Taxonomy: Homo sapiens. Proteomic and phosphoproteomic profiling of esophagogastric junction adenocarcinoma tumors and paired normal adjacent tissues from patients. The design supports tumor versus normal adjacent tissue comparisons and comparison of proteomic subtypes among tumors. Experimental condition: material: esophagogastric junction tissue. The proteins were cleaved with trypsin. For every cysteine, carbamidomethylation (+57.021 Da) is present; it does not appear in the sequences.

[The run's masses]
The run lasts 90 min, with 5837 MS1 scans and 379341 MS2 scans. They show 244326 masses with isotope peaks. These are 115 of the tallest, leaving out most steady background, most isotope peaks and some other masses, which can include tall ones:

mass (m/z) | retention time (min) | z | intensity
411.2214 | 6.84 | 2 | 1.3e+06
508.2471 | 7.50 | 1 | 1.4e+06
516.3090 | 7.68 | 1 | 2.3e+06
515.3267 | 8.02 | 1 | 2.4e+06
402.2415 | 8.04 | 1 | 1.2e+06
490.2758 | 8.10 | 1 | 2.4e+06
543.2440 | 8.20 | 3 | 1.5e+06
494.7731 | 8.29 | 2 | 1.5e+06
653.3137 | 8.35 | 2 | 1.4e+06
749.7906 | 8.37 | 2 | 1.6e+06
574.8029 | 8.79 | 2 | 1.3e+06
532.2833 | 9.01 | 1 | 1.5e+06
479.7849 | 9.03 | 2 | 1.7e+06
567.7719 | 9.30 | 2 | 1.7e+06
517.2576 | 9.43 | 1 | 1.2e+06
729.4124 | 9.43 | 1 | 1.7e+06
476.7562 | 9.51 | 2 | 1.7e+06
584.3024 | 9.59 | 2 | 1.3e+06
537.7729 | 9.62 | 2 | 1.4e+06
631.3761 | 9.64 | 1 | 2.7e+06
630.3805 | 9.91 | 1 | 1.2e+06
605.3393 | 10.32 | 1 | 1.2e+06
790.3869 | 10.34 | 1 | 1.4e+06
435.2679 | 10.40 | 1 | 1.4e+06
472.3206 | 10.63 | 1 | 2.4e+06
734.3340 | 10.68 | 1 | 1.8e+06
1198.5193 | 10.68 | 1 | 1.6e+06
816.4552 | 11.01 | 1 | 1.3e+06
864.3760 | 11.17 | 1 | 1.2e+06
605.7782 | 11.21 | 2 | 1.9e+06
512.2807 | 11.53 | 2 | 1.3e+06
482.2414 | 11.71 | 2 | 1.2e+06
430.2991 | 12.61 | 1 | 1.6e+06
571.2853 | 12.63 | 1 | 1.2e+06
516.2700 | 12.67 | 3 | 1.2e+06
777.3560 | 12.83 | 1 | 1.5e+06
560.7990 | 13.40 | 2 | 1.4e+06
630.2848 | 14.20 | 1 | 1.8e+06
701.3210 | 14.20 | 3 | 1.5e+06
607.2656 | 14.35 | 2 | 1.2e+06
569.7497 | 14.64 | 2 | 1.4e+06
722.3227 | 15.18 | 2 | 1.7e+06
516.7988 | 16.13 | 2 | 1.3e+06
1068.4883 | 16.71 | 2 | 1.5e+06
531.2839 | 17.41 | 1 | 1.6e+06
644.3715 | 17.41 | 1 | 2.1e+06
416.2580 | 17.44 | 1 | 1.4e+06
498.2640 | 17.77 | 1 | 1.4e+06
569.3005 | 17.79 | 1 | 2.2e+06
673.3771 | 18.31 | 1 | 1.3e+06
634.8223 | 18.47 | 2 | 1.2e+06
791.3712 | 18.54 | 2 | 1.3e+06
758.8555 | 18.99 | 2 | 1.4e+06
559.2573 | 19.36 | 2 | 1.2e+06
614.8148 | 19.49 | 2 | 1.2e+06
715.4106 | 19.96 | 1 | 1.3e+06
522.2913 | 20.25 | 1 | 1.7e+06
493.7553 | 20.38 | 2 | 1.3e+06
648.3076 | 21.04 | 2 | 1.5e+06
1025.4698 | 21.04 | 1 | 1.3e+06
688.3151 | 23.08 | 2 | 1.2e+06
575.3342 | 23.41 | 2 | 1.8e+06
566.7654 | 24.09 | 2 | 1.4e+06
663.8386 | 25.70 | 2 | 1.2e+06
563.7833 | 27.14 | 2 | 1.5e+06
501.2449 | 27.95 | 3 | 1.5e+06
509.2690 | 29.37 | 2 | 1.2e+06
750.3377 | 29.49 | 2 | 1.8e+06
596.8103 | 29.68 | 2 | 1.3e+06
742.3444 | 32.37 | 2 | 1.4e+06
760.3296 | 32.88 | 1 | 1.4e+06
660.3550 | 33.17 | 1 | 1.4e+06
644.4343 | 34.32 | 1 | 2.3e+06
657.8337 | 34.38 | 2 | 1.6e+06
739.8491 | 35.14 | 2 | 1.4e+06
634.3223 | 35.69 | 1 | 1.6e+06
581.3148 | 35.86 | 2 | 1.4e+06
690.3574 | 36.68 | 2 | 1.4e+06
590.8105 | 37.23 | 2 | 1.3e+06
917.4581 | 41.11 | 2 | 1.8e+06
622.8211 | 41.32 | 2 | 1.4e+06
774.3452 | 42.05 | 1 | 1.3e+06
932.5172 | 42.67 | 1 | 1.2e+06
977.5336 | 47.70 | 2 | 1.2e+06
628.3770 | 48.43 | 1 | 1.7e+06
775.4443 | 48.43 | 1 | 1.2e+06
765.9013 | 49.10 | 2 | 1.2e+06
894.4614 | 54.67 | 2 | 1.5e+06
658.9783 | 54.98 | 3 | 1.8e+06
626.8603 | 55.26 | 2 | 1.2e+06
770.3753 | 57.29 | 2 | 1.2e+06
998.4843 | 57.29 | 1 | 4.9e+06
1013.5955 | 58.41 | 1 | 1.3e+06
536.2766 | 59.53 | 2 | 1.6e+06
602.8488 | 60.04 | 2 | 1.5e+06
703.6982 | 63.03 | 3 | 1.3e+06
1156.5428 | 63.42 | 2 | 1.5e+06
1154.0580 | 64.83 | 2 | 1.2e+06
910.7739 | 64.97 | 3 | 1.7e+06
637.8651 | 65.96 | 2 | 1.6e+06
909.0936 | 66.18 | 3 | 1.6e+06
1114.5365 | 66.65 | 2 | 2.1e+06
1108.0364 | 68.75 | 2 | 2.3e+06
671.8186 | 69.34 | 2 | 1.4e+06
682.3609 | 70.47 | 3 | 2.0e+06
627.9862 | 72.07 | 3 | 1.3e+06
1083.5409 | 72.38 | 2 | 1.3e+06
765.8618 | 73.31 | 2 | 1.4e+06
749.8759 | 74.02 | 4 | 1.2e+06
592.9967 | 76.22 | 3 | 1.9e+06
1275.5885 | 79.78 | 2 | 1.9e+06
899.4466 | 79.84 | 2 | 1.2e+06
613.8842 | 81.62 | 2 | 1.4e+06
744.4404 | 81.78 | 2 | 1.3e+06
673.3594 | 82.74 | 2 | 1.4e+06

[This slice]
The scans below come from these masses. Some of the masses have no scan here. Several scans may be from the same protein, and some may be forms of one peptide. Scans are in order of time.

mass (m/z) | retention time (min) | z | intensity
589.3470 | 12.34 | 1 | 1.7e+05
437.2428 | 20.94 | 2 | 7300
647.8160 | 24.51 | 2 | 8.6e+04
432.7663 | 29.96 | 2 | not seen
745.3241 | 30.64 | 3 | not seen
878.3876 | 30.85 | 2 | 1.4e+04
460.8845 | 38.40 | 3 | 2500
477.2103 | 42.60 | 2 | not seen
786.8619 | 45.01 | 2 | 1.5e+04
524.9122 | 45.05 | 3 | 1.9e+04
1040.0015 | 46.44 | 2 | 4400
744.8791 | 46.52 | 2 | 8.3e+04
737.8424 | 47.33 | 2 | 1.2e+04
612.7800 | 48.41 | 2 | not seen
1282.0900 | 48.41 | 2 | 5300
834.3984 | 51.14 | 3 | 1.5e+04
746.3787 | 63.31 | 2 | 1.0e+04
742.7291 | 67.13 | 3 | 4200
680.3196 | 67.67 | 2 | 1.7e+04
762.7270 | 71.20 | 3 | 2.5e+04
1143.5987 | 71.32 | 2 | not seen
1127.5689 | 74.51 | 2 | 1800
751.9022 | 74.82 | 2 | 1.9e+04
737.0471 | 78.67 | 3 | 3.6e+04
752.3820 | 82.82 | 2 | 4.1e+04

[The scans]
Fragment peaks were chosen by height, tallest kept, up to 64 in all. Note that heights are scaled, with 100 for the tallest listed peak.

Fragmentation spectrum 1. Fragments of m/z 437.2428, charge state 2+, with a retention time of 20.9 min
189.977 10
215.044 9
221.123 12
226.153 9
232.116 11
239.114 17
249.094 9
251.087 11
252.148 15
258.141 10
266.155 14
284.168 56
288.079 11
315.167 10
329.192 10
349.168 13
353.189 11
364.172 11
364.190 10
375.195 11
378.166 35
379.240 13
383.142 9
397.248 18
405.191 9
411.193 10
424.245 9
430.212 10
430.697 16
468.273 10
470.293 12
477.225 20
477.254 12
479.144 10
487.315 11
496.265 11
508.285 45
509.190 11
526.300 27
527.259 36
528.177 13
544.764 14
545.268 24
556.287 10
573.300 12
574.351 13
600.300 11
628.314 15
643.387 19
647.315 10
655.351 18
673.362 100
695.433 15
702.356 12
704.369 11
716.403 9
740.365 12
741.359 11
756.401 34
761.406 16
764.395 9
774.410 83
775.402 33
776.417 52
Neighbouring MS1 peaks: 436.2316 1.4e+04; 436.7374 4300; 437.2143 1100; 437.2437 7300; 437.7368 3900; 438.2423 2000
Fragment annotation: 673.362 = y_5; 774.410 = y_6; 284.168 = y_2; 508.285 = y_4-18; 527.259 = internal FEIH; 378.166 = internal TFE; 756.401 = y_6-18; 526.300 = y_4; 477.225 = b_4; 655.351 = y_5-18; 397.248 = y_3; 379.240 = y_3-18; 364.190 = b_6^2
Top hit: VTFEIHK, very high, 99%

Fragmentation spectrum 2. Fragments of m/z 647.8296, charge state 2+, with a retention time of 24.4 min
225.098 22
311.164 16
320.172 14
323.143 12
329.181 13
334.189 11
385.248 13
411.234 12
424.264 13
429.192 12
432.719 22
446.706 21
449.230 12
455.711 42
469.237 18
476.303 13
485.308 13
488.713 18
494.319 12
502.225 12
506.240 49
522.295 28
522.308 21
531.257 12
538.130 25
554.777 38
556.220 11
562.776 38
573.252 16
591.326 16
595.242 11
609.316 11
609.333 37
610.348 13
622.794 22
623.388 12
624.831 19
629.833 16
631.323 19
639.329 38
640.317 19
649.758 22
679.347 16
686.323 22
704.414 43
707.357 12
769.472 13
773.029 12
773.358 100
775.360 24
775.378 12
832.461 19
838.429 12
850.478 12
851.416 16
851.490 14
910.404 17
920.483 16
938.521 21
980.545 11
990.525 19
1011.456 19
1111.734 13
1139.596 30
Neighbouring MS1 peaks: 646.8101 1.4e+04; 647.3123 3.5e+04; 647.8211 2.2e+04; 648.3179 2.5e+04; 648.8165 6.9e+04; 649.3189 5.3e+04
Fragment annotation: 773.358 = y_7; 506.240 = y_9^2; 704.414 = b_7-18; 455.711 = y_8^2; 562.776 = y_10^2; 639.329 = p-17^2; 609.333 = b_6; 1139.596 = b_11; 686.323 = y_6; 225.098 = internal HS; 446.706 = y_8-18^2; 522.308 = b_5; 990.525 = b_10-18; 832.461 = b_8-18; 1011.456 = y_9; 910.404 = y_8; 920.483 = b_9-17; 573.252 = y_5; 591.326 = b_6-18; 385.248 = b_4; 329.181 = internal SIQ; 850.478 = b_8; 556.220 = y_5-17
Top hit: AVLTHSIQSAMH, very high, 99%

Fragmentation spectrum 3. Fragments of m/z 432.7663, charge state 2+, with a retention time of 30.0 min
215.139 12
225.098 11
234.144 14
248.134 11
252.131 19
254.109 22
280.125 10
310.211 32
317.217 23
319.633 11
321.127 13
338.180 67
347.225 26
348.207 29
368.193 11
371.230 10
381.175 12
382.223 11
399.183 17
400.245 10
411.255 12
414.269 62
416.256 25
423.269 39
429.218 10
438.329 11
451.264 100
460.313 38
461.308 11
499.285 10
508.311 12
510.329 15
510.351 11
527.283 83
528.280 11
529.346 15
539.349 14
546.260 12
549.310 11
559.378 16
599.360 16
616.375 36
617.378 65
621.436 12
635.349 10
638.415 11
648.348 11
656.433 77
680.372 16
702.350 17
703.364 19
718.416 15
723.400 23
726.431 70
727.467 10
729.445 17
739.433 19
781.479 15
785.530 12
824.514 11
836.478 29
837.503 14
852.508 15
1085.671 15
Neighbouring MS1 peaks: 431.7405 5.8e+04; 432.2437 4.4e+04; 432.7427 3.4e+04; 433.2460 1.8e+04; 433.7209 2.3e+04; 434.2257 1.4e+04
Fragment annotation: 451.264 = b_4; 338.180 = b_3; 414.269 = y_4; 423.269 = a_4; 317.217 = y_3; 718.416 = b_7; 510.329 = y_5-17; 411.255 = internal SLIP; 225.098 = b_2; 727.467 = y_7
Top hit: HSLIPLGK, very high, 98%

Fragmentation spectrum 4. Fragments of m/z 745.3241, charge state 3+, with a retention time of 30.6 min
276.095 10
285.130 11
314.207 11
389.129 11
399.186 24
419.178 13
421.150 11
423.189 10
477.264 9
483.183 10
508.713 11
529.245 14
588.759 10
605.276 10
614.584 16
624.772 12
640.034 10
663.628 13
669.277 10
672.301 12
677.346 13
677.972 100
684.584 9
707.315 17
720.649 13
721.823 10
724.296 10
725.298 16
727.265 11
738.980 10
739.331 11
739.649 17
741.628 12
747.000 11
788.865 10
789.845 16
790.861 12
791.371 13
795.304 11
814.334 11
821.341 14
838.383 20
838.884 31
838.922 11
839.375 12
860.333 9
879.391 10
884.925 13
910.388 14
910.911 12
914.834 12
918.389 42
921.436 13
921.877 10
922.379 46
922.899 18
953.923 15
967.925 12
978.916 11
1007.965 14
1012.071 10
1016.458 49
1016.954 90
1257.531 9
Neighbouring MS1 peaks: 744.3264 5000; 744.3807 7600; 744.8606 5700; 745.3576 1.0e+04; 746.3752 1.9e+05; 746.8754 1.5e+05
Fragment annotation: 677.972 = y_18^3; 1016.954 = y_18^2+i; 1016.458 = y_18^2; 922.379 = b_8-18; 918.389 = y_16^2; 838.884 = y_15^2+i; 399.186 = b_4; 838.383 = y_15^2; 739.649 = p-17^3; 789.845 = y_14^2; 677.346 = y_6; 967.925 = y_17^2; 739.331 = p-18^3; 588.759 = y_11-17^2; 1257.531 = b_11
Top hit: DSPVCPHFTTN[+0.9840]GNENSSIEK, high, 85%; DSPVCPHFTTNGN[+0.9840]ENSSIEK, very low, 5%
The peaks do not settle the modification site.

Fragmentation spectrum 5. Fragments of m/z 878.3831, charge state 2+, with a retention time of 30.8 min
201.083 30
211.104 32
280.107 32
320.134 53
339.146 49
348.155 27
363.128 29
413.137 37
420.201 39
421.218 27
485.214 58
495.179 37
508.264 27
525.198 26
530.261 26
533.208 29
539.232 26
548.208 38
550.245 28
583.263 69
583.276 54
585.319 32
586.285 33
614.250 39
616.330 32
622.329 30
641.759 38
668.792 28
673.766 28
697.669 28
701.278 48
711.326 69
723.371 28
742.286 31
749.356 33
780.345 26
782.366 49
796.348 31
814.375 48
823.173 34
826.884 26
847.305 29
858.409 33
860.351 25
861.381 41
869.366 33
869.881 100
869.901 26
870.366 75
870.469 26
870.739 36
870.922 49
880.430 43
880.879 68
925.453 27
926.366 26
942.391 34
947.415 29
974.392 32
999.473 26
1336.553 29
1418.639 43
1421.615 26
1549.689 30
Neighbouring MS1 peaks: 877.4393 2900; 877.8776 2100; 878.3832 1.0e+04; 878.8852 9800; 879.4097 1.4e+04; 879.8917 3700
Fragment annotation: 869.881 = p-17^2; 711.326 = y_6; 485.214 = b_4; 583.276 = y_5; 320.134 = b_3-18; 782.366 = y_7; 701.278 = b_6; 814.375 = b_7; 1418.639 = y_12; 614.250 = b_5; 420.201 = y_4; 942.391 = y_8; 869.366 = p-18^2; 974.392 = b_8; 796.348 = b_7-18; 1336.553 = b_11; 668.792 = b_11^2; 348.155 = internal AEF
Top hit: HAEFESLCAQYSADK, very high, 99%

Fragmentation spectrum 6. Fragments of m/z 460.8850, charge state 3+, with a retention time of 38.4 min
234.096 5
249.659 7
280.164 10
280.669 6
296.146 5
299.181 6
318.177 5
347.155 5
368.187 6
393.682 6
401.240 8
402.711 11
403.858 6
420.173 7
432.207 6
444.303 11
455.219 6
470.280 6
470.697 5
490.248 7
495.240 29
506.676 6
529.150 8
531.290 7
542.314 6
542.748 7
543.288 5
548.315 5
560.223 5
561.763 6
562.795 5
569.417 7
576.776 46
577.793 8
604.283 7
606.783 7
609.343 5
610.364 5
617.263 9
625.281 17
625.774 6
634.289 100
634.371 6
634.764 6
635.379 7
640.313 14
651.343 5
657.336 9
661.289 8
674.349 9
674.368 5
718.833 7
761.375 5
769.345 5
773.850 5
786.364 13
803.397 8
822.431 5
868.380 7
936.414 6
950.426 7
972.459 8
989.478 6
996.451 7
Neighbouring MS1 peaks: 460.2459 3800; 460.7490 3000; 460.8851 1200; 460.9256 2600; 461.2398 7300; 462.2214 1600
Fragment annotation: 634.289 = y_9^2; 576.776 = y_8^2; 495.240 = y_7^2; 625.281 = y_9-18^2; 786.364 = y_6-17; 444.303 = y_3; 280.164 = y_4^2; 657.336 = y_5-17; 674.349 = y_5; 803.397 = y_6; 972.459 = y_7-17; 542.314 = y_4-17; 989.478 = y_7; 455.219 = p-17^3; 625.774 = y_9-17^2
Top hit: LDYWEDDLRR, very high, 99%

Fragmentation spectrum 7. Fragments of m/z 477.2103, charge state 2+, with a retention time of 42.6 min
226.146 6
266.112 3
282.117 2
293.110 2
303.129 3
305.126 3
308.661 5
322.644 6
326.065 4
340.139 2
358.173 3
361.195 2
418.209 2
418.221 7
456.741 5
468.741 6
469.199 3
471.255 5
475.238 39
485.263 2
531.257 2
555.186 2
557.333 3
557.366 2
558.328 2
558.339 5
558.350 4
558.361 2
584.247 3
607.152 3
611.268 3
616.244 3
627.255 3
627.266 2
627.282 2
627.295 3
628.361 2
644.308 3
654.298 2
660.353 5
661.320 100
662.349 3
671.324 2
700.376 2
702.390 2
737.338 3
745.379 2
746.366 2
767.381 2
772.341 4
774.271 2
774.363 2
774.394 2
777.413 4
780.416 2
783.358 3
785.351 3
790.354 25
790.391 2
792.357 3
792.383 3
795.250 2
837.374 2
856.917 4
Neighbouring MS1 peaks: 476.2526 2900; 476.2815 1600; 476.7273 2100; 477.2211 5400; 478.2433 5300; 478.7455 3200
Fragment annotation: 661.320 = y_5; 475.238 = y_4; 790.354 = y_6; 418.221 = y_3; 322.644 = y_5-17^2; 772.341 = y_6-18; 293.110 = b_2; 361.195 = y_2
Top hit: YEWGGWR, very high, 99%

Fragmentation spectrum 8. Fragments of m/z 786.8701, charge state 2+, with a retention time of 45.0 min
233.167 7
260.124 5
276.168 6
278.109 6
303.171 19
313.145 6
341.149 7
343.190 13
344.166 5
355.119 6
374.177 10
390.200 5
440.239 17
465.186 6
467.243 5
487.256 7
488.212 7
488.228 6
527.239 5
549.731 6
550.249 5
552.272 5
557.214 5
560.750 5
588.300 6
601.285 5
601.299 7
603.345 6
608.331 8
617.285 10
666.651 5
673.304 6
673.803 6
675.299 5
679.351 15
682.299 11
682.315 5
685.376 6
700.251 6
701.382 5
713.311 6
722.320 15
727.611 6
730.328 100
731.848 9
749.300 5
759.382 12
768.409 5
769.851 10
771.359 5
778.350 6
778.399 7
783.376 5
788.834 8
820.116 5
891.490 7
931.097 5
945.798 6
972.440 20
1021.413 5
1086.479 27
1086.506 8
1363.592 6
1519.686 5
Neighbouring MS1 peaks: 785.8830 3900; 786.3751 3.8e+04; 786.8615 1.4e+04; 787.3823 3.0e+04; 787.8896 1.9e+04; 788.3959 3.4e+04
Fragment annotation: 730.328 = y_11^2; 1086.479 = y_8; 972.440 = y_7; 440.239 = y_3; 617.285 = y_9^2; 601.299 = b_5; 488.212 = internal PEFN; 487.256 = b_4; 673.803 = y_10-17^2+i; 778.350 = p-17^2; 673.304 = y_10-17^2; 682.315 = y_5-17
Top hit: IPEFNWSQMHQR, high, 90%

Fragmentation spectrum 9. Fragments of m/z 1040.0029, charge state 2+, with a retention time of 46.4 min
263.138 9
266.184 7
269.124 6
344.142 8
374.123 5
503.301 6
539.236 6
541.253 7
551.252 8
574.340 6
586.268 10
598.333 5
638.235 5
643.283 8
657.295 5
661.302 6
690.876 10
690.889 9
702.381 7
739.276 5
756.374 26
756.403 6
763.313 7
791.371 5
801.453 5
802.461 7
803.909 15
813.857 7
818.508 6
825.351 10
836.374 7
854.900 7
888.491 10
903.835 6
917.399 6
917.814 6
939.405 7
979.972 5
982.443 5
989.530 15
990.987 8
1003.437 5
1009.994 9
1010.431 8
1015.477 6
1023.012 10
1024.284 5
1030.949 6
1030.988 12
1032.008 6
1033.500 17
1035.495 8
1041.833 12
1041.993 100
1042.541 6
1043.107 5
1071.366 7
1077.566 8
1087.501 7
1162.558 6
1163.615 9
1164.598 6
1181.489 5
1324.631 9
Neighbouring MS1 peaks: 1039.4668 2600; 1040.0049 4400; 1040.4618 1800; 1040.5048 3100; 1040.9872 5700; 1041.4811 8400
Fragment annotation: 756.374 = b_7; 803.909 = y_16^2; 989.530 = y_10; 1030.988 = p-18^2; 586.268 = b_5; 888.491 = y_9; 1163.615 = y_12; 643.283 = b_6; 344.142 = b_3; 702.381 = y_7; 503.301 = y_5; 801.453 = y_8; 1003.437 = b_9
Top hit: VDEEIGLCSSTSVQAASGIR, very high, 99%

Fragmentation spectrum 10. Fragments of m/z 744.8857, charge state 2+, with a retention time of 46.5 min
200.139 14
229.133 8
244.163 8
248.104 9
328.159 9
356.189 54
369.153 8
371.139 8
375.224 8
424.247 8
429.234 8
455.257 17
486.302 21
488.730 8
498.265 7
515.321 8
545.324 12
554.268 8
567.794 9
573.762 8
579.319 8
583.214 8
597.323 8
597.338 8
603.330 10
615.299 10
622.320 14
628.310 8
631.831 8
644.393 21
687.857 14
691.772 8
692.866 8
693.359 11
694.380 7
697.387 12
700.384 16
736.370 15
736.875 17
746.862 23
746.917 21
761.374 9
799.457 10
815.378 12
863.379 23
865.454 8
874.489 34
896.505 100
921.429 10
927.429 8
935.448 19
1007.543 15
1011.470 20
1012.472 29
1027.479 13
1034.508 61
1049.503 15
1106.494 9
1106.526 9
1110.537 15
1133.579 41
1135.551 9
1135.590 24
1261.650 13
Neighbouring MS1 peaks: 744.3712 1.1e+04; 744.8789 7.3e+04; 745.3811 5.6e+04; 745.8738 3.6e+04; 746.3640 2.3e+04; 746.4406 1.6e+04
Fragment annotation: 1034.508 = y_9; 356.189 = b_3; 1133.579 = y_10; 874.489 = y_8; 644.393 = y_6; 455.257 = b_4; 736.875 = p-17^2+i; 736.370 = p-17^2; 200.139 = a_2; 622.320 = y_11-18^2; 687.857 = y_12^2; 1261.650 = y_11; 545.324 = y_5; 615.299 = b_5; 375.224 = y_3; 429.234 = y_8-17^2; 927.429 = b_8-17
Top hit: NLQVCTEVGLVEK, very high, 99%

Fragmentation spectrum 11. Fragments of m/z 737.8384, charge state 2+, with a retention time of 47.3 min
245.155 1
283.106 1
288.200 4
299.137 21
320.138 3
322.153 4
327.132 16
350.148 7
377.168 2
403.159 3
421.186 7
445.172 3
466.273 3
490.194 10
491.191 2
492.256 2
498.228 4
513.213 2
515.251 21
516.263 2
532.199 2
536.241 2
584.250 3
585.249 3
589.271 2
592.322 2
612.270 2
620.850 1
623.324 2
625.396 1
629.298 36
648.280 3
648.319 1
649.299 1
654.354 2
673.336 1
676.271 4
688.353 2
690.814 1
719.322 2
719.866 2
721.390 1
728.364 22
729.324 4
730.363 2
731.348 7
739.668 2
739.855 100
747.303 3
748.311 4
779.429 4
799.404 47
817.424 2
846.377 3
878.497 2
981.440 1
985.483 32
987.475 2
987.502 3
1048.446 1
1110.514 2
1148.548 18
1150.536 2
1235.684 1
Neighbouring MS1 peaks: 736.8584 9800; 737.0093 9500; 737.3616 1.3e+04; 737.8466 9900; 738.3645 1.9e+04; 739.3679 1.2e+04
Fragment annotation: 799.404 = y_7; 629.298 = y_5; 985.483 = y_8; 728.364 = y_6; 515.251 = y_4; 299.137 = a_2; 1148.548 = y_9; 327.132 = b_2; 490.194 = b_3; 350.148 = internal YW; 421.186 = internal YWA; 498.228 = y_4-17; 676.271 = b_4; 322.153 = internal YW-28; 729.324 = p-17^2; 747.303 = b_5; 846.377 = b_6; 584.250 = internal YYWA; 648.280 = a_4; 612.270 = y_5-17; 513.213 = internal YYW
Top hit: YYYWAVNPQDR, very high, 99%

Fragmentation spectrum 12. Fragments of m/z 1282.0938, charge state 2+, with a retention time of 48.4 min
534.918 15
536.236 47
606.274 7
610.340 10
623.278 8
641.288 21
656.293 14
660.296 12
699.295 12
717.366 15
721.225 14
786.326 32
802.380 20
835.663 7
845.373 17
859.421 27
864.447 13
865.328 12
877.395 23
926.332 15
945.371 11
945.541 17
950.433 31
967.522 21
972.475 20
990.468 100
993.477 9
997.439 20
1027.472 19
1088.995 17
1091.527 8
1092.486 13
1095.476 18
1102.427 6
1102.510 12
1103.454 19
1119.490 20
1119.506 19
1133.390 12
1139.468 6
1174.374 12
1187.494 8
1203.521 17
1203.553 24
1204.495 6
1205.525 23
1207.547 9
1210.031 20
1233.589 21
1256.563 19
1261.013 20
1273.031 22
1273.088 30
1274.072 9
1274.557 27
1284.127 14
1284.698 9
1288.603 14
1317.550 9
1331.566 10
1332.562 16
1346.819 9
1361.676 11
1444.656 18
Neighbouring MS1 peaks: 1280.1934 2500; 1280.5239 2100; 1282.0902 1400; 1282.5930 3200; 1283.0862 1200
Fragment annotation: 990.468 = b_10; 536.236 = y_4; 786.326 = y_6; 1273.088 = p-18^2; 877.395 = b_9; 972.475 = b_10-18; 1119.506 = b_11; 1444.656 = y_12; 1203.521 = y_10; 1332.562 = y_11+i; 699.295 = y_5; 1102.510 = b_11-17; 1331.566 = y_11
Top hit: TSSLESASNIELQTTNTSYEEMK, high, 90%

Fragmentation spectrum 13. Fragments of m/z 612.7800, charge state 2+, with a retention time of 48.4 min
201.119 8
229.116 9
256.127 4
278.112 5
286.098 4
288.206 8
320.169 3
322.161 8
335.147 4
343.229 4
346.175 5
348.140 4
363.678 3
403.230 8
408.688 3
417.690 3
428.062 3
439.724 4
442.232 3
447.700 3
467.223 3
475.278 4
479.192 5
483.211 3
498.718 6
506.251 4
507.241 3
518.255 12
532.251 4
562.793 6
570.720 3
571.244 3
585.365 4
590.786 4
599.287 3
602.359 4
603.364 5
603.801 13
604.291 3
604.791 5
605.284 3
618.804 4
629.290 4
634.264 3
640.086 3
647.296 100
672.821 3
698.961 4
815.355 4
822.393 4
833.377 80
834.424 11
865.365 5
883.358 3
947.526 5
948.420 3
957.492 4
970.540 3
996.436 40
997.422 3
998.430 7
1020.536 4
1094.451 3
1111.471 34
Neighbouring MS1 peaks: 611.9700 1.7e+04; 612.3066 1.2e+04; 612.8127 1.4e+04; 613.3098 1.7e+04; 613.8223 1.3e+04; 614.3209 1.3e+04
Compared with scan 6, this peptide measures about 156.09 Da lighter. Shifted by that mass: scan 6's y_5 to 518.255 (y_4 here), y_6 to 647.296 (y_5 here), y_7 to 833.377 (y_6 here).
Fragment annotation: 647.296 = y_5; 833.377 = y_6; 996.436 = y_7; 1111.471 = y_8; 518.255 = y_4; 229.116 = b_2; 201.119 = a_2; 403.230 = y_3; 288.206 = y_2; 498.718 = y_7^2; 479.192 = internal YWE; 629.290 = y_5-18; 815.355 = y_6-18; 1094.451 = y_8-17
Top hit: LDYWEDDLR, very high, 99%

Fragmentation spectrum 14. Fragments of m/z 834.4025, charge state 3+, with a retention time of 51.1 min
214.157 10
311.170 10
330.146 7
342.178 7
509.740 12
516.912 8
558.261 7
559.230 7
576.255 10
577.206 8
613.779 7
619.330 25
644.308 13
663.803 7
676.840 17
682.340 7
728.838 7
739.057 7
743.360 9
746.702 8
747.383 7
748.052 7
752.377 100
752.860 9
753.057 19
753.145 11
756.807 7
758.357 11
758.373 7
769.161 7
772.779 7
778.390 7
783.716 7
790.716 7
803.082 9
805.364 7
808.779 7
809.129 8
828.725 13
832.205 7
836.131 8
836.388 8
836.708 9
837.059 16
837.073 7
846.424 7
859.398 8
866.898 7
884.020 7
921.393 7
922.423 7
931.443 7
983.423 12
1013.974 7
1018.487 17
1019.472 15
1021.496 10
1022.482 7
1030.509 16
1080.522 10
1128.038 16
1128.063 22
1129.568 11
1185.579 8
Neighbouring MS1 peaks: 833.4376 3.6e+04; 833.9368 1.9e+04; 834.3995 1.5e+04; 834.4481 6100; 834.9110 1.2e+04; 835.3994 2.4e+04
Fragment annotation: 752.377 = y_18^3; 1128.063 = y_18^2; 1018.487 = y_7; 828.725 = p-17^3; 509.740 = y_7^2; 1129.568 = y_8-17; 1021.496 = y_16-17^2; 752.860 = y_11^2; 1185.579 = y_19^2; 790.716 = y_19^3; 758.373 = y_5
Top hit: MDPVNNINVDKDKPYLYCFR, high, 90%

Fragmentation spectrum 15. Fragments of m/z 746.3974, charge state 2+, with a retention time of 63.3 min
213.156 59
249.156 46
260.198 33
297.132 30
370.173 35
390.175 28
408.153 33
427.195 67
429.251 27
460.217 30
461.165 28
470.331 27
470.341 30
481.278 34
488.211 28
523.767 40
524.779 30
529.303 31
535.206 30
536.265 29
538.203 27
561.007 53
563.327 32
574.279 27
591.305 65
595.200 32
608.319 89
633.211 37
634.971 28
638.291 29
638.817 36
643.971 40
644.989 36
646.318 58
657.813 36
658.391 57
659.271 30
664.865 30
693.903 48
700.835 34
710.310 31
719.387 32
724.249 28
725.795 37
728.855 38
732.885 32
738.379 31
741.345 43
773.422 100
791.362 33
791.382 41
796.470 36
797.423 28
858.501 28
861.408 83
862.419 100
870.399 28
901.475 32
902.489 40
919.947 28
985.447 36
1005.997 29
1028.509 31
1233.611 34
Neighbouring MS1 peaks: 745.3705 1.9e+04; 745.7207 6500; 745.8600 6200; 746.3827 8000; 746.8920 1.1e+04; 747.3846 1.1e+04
Fragment annotation: 773.422 = y_7; 608.319 = y_11^2; 591.305 = b_5; 658.391 = y_6; 249.156 = a_2; 260.198 = y_2; 901.475 = y_8; 664.865 = y_12^2; 460.217 = b_4-18; 574.279 = b_5-17; 470.331 = y_4
Top hit: YLSNLQN[+0.9840]GMPLLK, very high, 99%

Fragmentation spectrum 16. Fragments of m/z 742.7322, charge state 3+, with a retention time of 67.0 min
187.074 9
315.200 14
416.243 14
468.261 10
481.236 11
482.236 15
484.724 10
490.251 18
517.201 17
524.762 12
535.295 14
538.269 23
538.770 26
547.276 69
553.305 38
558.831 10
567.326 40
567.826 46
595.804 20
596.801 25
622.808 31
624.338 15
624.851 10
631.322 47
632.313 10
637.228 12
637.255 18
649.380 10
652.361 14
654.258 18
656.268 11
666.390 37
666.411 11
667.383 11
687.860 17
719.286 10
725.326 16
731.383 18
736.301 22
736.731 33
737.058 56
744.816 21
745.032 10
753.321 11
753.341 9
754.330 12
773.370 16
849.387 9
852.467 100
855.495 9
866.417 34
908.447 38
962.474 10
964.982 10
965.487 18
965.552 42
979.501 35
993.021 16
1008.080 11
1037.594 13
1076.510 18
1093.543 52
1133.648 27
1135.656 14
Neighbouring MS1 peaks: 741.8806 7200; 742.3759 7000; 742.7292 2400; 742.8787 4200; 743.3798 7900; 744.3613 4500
Fragment annotation: 852.467 = y_7; 547.276 = b_9^2; 737.058 = p-17^3; 1093.543 = b_9; 631.322 = b_11^2; 567.826 = y_10^2+i; 965.552 = y_8; 567.326 = y_10^2; 553.305 = y_5; 666.390 = y_6; 979.501 = b_8; 866.417 = b_7; 736.731 = p-18^3; 622.808 = b_11-17^2; 1133.648 = y_10; 538.770 = b_9-17^2; 538.269 = b_9-18^2; 736.301 = b_6-17; 595.804 = b_10^2; 1076.510 = b_9-17; 654.258 = b_5; 490.251 = b_8^2; 687.860 = b_12^2; 517.201 = b_4; 993.021 = y_17^2; 624.338 = y_11^2; 535.295 = y_5-18; 315.200 = y_3; 416.243 = y_4; 637.228 = b_5-17; 649.380 = y_6-17; 962.474 = b_8-17; 468.261 = internal PAIW; 849.387 = b_7-17; 855.495 = y_15^2; 753.341 = b_6
Top hit: QLCDHVLLNPAIWIHTPAK, very high, 99%

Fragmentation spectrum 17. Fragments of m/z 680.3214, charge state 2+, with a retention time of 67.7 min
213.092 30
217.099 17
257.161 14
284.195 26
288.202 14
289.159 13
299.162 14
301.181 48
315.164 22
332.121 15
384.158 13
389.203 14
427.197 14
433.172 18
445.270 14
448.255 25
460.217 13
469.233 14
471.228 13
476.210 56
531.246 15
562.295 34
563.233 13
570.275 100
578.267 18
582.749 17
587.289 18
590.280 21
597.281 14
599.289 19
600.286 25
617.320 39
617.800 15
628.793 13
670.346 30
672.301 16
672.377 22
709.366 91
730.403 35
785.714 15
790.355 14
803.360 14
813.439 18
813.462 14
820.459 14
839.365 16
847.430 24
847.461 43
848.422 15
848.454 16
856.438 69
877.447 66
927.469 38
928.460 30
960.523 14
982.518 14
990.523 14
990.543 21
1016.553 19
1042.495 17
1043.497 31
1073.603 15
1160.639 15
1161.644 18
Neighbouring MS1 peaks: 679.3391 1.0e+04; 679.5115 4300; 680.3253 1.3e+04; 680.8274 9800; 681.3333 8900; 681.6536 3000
Fragment annotation: 570.275 = y_10^2; 709.366 = y_6; 856.438 = y_7; 301.181 = y_3; 927.469 = y_8; 562.295 = y_5; 448.255 = y_4; 590.280 = y_11-17^2; 433.172 = b_4; 1042.495 = y_9
Top hit: YGPDAFFNFPGK, very high, 99%

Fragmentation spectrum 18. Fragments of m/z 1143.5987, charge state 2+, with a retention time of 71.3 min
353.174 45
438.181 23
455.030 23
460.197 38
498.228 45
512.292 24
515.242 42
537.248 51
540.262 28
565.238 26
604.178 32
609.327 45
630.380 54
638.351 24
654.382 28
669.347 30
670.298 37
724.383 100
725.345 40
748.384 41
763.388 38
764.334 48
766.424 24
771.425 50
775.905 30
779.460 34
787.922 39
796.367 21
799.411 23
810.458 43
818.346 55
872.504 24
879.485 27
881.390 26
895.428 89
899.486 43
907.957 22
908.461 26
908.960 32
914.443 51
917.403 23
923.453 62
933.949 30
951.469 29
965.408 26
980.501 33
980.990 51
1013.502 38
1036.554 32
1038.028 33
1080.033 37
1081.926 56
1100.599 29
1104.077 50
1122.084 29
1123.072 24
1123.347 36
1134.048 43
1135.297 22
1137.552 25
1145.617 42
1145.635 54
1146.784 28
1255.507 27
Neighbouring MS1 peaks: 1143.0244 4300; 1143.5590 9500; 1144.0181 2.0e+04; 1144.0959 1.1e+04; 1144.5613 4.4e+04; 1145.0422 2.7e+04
Fragment annotation: 895.428 = y_8; 923.453 = b_9; 537.248 = y_4; 609.327 = b_6; 908.960 = y_16^2+2i; 1036.554 = b_10; 951.469 = y_17^2; 908.461 = y_16^2+i; 1137.552 = y_10; 438.181 = y_3; 907.957 = y_16^2
Top hit: TLLGSHGQELLIEGTSLVCMK, high, 90%

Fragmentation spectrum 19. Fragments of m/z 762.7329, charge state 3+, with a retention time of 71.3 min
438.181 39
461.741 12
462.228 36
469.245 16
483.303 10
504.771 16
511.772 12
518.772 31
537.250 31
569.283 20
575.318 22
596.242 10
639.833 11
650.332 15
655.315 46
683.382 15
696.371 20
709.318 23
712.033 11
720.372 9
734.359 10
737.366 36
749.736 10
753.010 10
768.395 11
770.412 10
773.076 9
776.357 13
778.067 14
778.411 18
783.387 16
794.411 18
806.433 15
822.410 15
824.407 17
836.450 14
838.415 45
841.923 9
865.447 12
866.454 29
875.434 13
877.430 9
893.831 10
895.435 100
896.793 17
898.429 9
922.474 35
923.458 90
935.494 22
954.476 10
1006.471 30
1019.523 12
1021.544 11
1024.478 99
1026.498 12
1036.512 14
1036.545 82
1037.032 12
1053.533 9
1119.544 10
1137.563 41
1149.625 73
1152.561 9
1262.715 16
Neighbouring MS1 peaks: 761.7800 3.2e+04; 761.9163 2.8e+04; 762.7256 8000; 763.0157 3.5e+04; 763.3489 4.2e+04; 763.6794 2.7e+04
Same neutral mass as scan 18, in a different charge state and at about the same time. Recurring here: scan 18's b_9, b_10, y_3, y_4, y_8 and y_10.
Fragment annotation: 895.435 = y_8; 1024.478 = y_9; 923.458 = b_9; 1036.545 = b_10; 1149.625 = b_11; 838.415 = y_7; 1137.563 = y_10; 438.181 = y_3; 462.228 = b_9^2; 737.366 = y_6; 537.250 = y_4; 518.772 = b_10^2; 1006.471 = y_9-18; 866.454 = b_17-18^2; 575.318 = b_11^2; 569.283 = y_10^2; 696.371 = b_13^2; 794.411 = b_8; 1262.715 = b_12; 650.332 = y_5; 1019.523 = b_10-17; 1119.544 = y_10-18; 877.430 = y_8-18
Top hit: TLLGSHGQELLIEGTSLVCMK, very high, 99%

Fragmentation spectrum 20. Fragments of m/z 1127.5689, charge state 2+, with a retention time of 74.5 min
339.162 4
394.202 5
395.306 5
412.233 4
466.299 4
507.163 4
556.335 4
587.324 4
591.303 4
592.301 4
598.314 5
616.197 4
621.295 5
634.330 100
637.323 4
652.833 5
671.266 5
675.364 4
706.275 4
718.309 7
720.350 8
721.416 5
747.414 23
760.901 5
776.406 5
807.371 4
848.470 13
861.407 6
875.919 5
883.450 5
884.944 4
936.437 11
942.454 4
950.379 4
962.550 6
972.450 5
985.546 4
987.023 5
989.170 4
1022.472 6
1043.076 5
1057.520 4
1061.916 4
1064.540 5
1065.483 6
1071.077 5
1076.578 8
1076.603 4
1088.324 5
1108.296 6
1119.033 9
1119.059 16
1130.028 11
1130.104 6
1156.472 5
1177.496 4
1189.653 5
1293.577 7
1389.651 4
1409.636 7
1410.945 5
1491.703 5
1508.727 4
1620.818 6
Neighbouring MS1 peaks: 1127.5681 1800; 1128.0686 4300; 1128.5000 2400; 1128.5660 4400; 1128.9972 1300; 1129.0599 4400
Fragment annotation: 634.330 = y_5; 747.414 = y_6; 1119.059 = p-17^2; 848.470 = y_7; 936.437 = b_8; 1076.578 = y_9; 720.350 = b_6; 1293.577 = b_11; 1620.818 = b_14; 1065.483 = b_9; 1189.653 = y_10; 591.303 = b_5; 1389.651 = b_12-17
Top hit: VITNYESEELDLTLPTNFR, very high, 99%

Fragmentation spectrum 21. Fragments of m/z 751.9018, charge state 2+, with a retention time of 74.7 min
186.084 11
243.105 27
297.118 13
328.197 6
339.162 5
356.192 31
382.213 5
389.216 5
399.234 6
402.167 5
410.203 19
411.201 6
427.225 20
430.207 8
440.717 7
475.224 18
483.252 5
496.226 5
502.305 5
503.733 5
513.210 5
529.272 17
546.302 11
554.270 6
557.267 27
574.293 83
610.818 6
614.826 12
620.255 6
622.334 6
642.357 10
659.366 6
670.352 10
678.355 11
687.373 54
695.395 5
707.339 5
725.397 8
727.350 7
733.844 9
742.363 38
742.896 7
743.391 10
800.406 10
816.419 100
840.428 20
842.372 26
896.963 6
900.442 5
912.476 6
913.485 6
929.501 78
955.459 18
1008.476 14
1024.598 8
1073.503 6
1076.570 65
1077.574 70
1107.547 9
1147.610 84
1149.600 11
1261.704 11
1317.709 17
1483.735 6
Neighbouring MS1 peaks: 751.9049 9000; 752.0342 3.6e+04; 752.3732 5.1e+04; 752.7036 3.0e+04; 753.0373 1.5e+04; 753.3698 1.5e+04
Fragment annotation: 816.419 = b_8; 1147.610 = y_10; 574.293 = b_6; 929.501 = b_9; 1077.574 = y_9+i; 1076.570 = y_9; 687.373 = b_7; 356.192 = b_4; 243.105 = b_3; 557.267 = b_6-17; 427.225 = b_5; 410.203 = b_5-17; 475.224 = y_4; 1317.709 = y_12; 546.302 = a_6; 186.084 = b_2; 743.391 = p-17^2; 670.352 = b_7-17; 742.896 = p-18^2; 399.234 = a_5; 913.485 = b_9-17+i; 622.334 = y_11-17^2; 328.197 = a_4; 659.366 = y_12^2; 912.476 = b_9-17; 339.162 = b_4-17; 389.216 = internal GLAF
Top hit: NAGLAFIELVNEGR, very high, 99%

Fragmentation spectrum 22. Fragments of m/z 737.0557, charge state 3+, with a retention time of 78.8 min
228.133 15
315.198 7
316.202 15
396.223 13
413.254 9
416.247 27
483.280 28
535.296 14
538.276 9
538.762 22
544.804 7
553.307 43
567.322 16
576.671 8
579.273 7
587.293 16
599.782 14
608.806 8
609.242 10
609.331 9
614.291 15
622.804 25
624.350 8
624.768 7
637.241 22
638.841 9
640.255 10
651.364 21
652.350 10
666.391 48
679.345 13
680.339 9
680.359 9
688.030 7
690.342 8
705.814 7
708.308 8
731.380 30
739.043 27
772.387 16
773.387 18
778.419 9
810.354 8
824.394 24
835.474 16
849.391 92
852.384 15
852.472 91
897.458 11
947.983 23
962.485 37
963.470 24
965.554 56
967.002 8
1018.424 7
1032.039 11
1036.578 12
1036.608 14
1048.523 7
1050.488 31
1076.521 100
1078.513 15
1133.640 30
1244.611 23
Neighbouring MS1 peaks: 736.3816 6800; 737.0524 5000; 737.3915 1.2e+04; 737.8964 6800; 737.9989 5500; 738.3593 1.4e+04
Compared with scan 16, this peptide measures about 17.03 Da lighter. Recurring here: that scan's y_4, y_5, y_6, y_7, y_8, y_10, y_10^2 and y_11^2. Shifted by that mass, divided by the ion's charge: scan 16's b_5 to 637.241, b_7 to 849.391, b_8 to 962.485, b_9 to 1076.521, b_9^2 to 538.762.
Fragment annotation: 1076.521 = b_9; 849.391 = b_7; 852.472 = y_7; 965.554 = y_8; 666.391 = y_6; 553.307 = y_5; 962.485 = b_8; 1133.640 = y_10; 731.380 = p-17^3; 483.280 = y_8^2; 416.247 = y_4; 622.804 = b_11^2; 1244.611 = b_11; 947.983 = b_16^2; 538.762 = b_9^2; 637.241 = b_5; 587.293 = b_10^2; 772.387 = b_13^2; 567.322 = y_10^2; 228.133 = internal LN; 614.291 = b_11-17^2; 1036.608 = y_9; 535.296 = y_5-18; 396.223 = internal LNPA; 679.345 = b_12^2; 897.458 = b_15^2; 1032.039 = b_18^2; 609.242 = a_5; 538.276 = internal WIHT; 413.254 = internal IWI; 624.350 = y_11^2; 315.198 = y_3; 1048.523 = a_9
Top hit: [-17.0265]-QLCDHVLLNPAIWIHTPAK, very high, 99%

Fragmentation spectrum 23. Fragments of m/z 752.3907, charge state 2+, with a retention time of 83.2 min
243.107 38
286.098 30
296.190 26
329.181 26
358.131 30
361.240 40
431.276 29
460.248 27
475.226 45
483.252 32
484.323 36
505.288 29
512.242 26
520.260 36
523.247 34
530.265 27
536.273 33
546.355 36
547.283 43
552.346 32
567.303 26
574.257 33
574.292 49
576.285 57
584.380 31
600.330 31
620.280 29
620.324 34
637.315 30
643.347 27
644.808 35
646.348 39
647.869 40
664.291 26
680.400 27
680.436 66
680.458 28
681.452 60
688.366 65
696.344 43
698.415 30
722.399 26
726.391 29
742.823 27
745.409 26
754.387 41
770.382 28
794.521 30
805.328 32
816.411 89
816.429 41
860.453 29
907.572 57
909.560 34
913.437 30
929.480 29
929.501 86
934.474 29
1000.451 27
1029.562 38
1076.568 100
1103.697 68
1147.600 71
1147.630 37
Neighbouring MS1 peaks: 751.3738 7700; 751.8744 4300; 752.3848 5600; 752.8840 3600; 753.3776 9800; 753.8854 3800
Compared with scan 21, the neutral mass is about 0.98 Da heavier. Shared peaks include that scan's y_4, y_9 and y_10. Shifted by that mass: scan 21's b_7 to 688.366.
Fragment annotation: 1076.568 = y_9; 929.501 = y_8; 1147.600 = y_10; 688.366 = b_7; 574.292 = y_5; 475.226 = y_4; 816.429 = y_7; 1029.562 = b_10
Top hit: N[+0.9840]AGLAFIELVNEGR, low, 50%; NAGLAFIELVNEGR isolated at M+1, very low, 30%
Deamidation and a 13C precursor both add about 1 Da.

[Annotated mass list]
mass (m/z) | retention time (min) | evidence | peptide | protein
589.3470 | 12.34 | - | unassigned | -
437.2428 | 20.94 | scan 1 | VTFEIHK | LRBA
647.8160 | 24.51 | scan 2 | AVLTHSIQSAMH | LRBA
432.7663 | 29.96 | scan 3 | HSLIPLGK | LRBA
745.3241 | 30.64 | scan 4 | DSPVCPHFTTN[+0.9840]GNENSSIEK (site uncertain) | LRBA
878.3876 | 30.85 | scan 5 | HAEFESLCAQYSADK | LRBA
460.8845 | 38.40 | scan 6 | LDYWEDDLRR | LRBA (or a close relative)
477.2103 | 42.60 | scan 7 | YEWGGWR | LRBA (or a close relative)
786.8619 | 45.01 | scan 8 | IPEFNWSQMHQR | LRBA
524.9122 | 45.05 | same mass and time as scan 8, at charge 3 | IPEFNWSQMHQR | LRBA
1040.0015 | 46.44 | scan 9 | VDEEIGLCSSTSVQAASGIR | LRBA
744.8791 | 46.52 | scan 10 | NLQVCTEVGLVEK | LRBA
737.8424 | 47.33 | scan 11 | YYYWAVNPQDR | LRBA
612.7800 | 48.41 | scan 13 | LDYWEDDLR | LRBA (or a close relative)
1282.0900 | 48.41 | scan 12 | TSSLESASNIELQTTNTSYEEMK | LRBA
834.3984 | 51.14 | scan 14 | MDPVNNINVDKDKPYLYCFR | LRBA
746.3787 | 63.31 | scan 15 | YLSNLQN[+0.9840]GMPLLK | LRBA
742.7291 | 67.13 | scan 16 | QLCDHVLLNPAIWIHTPAK | LRBA
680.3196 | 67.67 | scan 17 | YGPDAFFNFPGK | LRBA
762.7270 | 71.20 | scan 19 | TLLGSHGQELLIEGTSLVCMK | LRBA
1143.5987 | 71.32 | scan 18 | TLLGSHGQELLIEGTSLVCMK | LRBA
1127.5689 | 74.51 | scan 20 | VITNYESEELDLTLPTNFR | LRBA
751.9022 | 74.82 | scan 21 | NAGLAFIELVNEGR | LRBA
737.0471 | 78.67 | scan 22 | [-17.0265]-QLCDHVLLNPAIWIHTPAK | LRBA
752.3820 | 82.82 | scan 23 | N[+0.9840]AGLAFIELVNEGR (uncertain) | LRBA, if the peptide is right

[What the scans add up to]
- Scans 1, 2, 3, 4, 5, 6, 7, 8, 9, 10, 11, 12, 13, 14, 15, 16, 17, 18, 19, 20, 21 and 22: 20 peptides of Lipopolysaccharide-responsive and beige-like anchor protein (LRBA, P50851). These scans cover residues 124-136, 201-212, 239-258, 457-468, 554-585, 623-633, 904-910, 923-929, 943-962, 978-1020, 1306-1317, 1476-1483, 1825-1845, 1869-1882, 1914-1928, 1982-1991 and 2249-2267 of its 2863 residues. 3 of the peptides could also come from a close relative. Scan 23 may belong here too.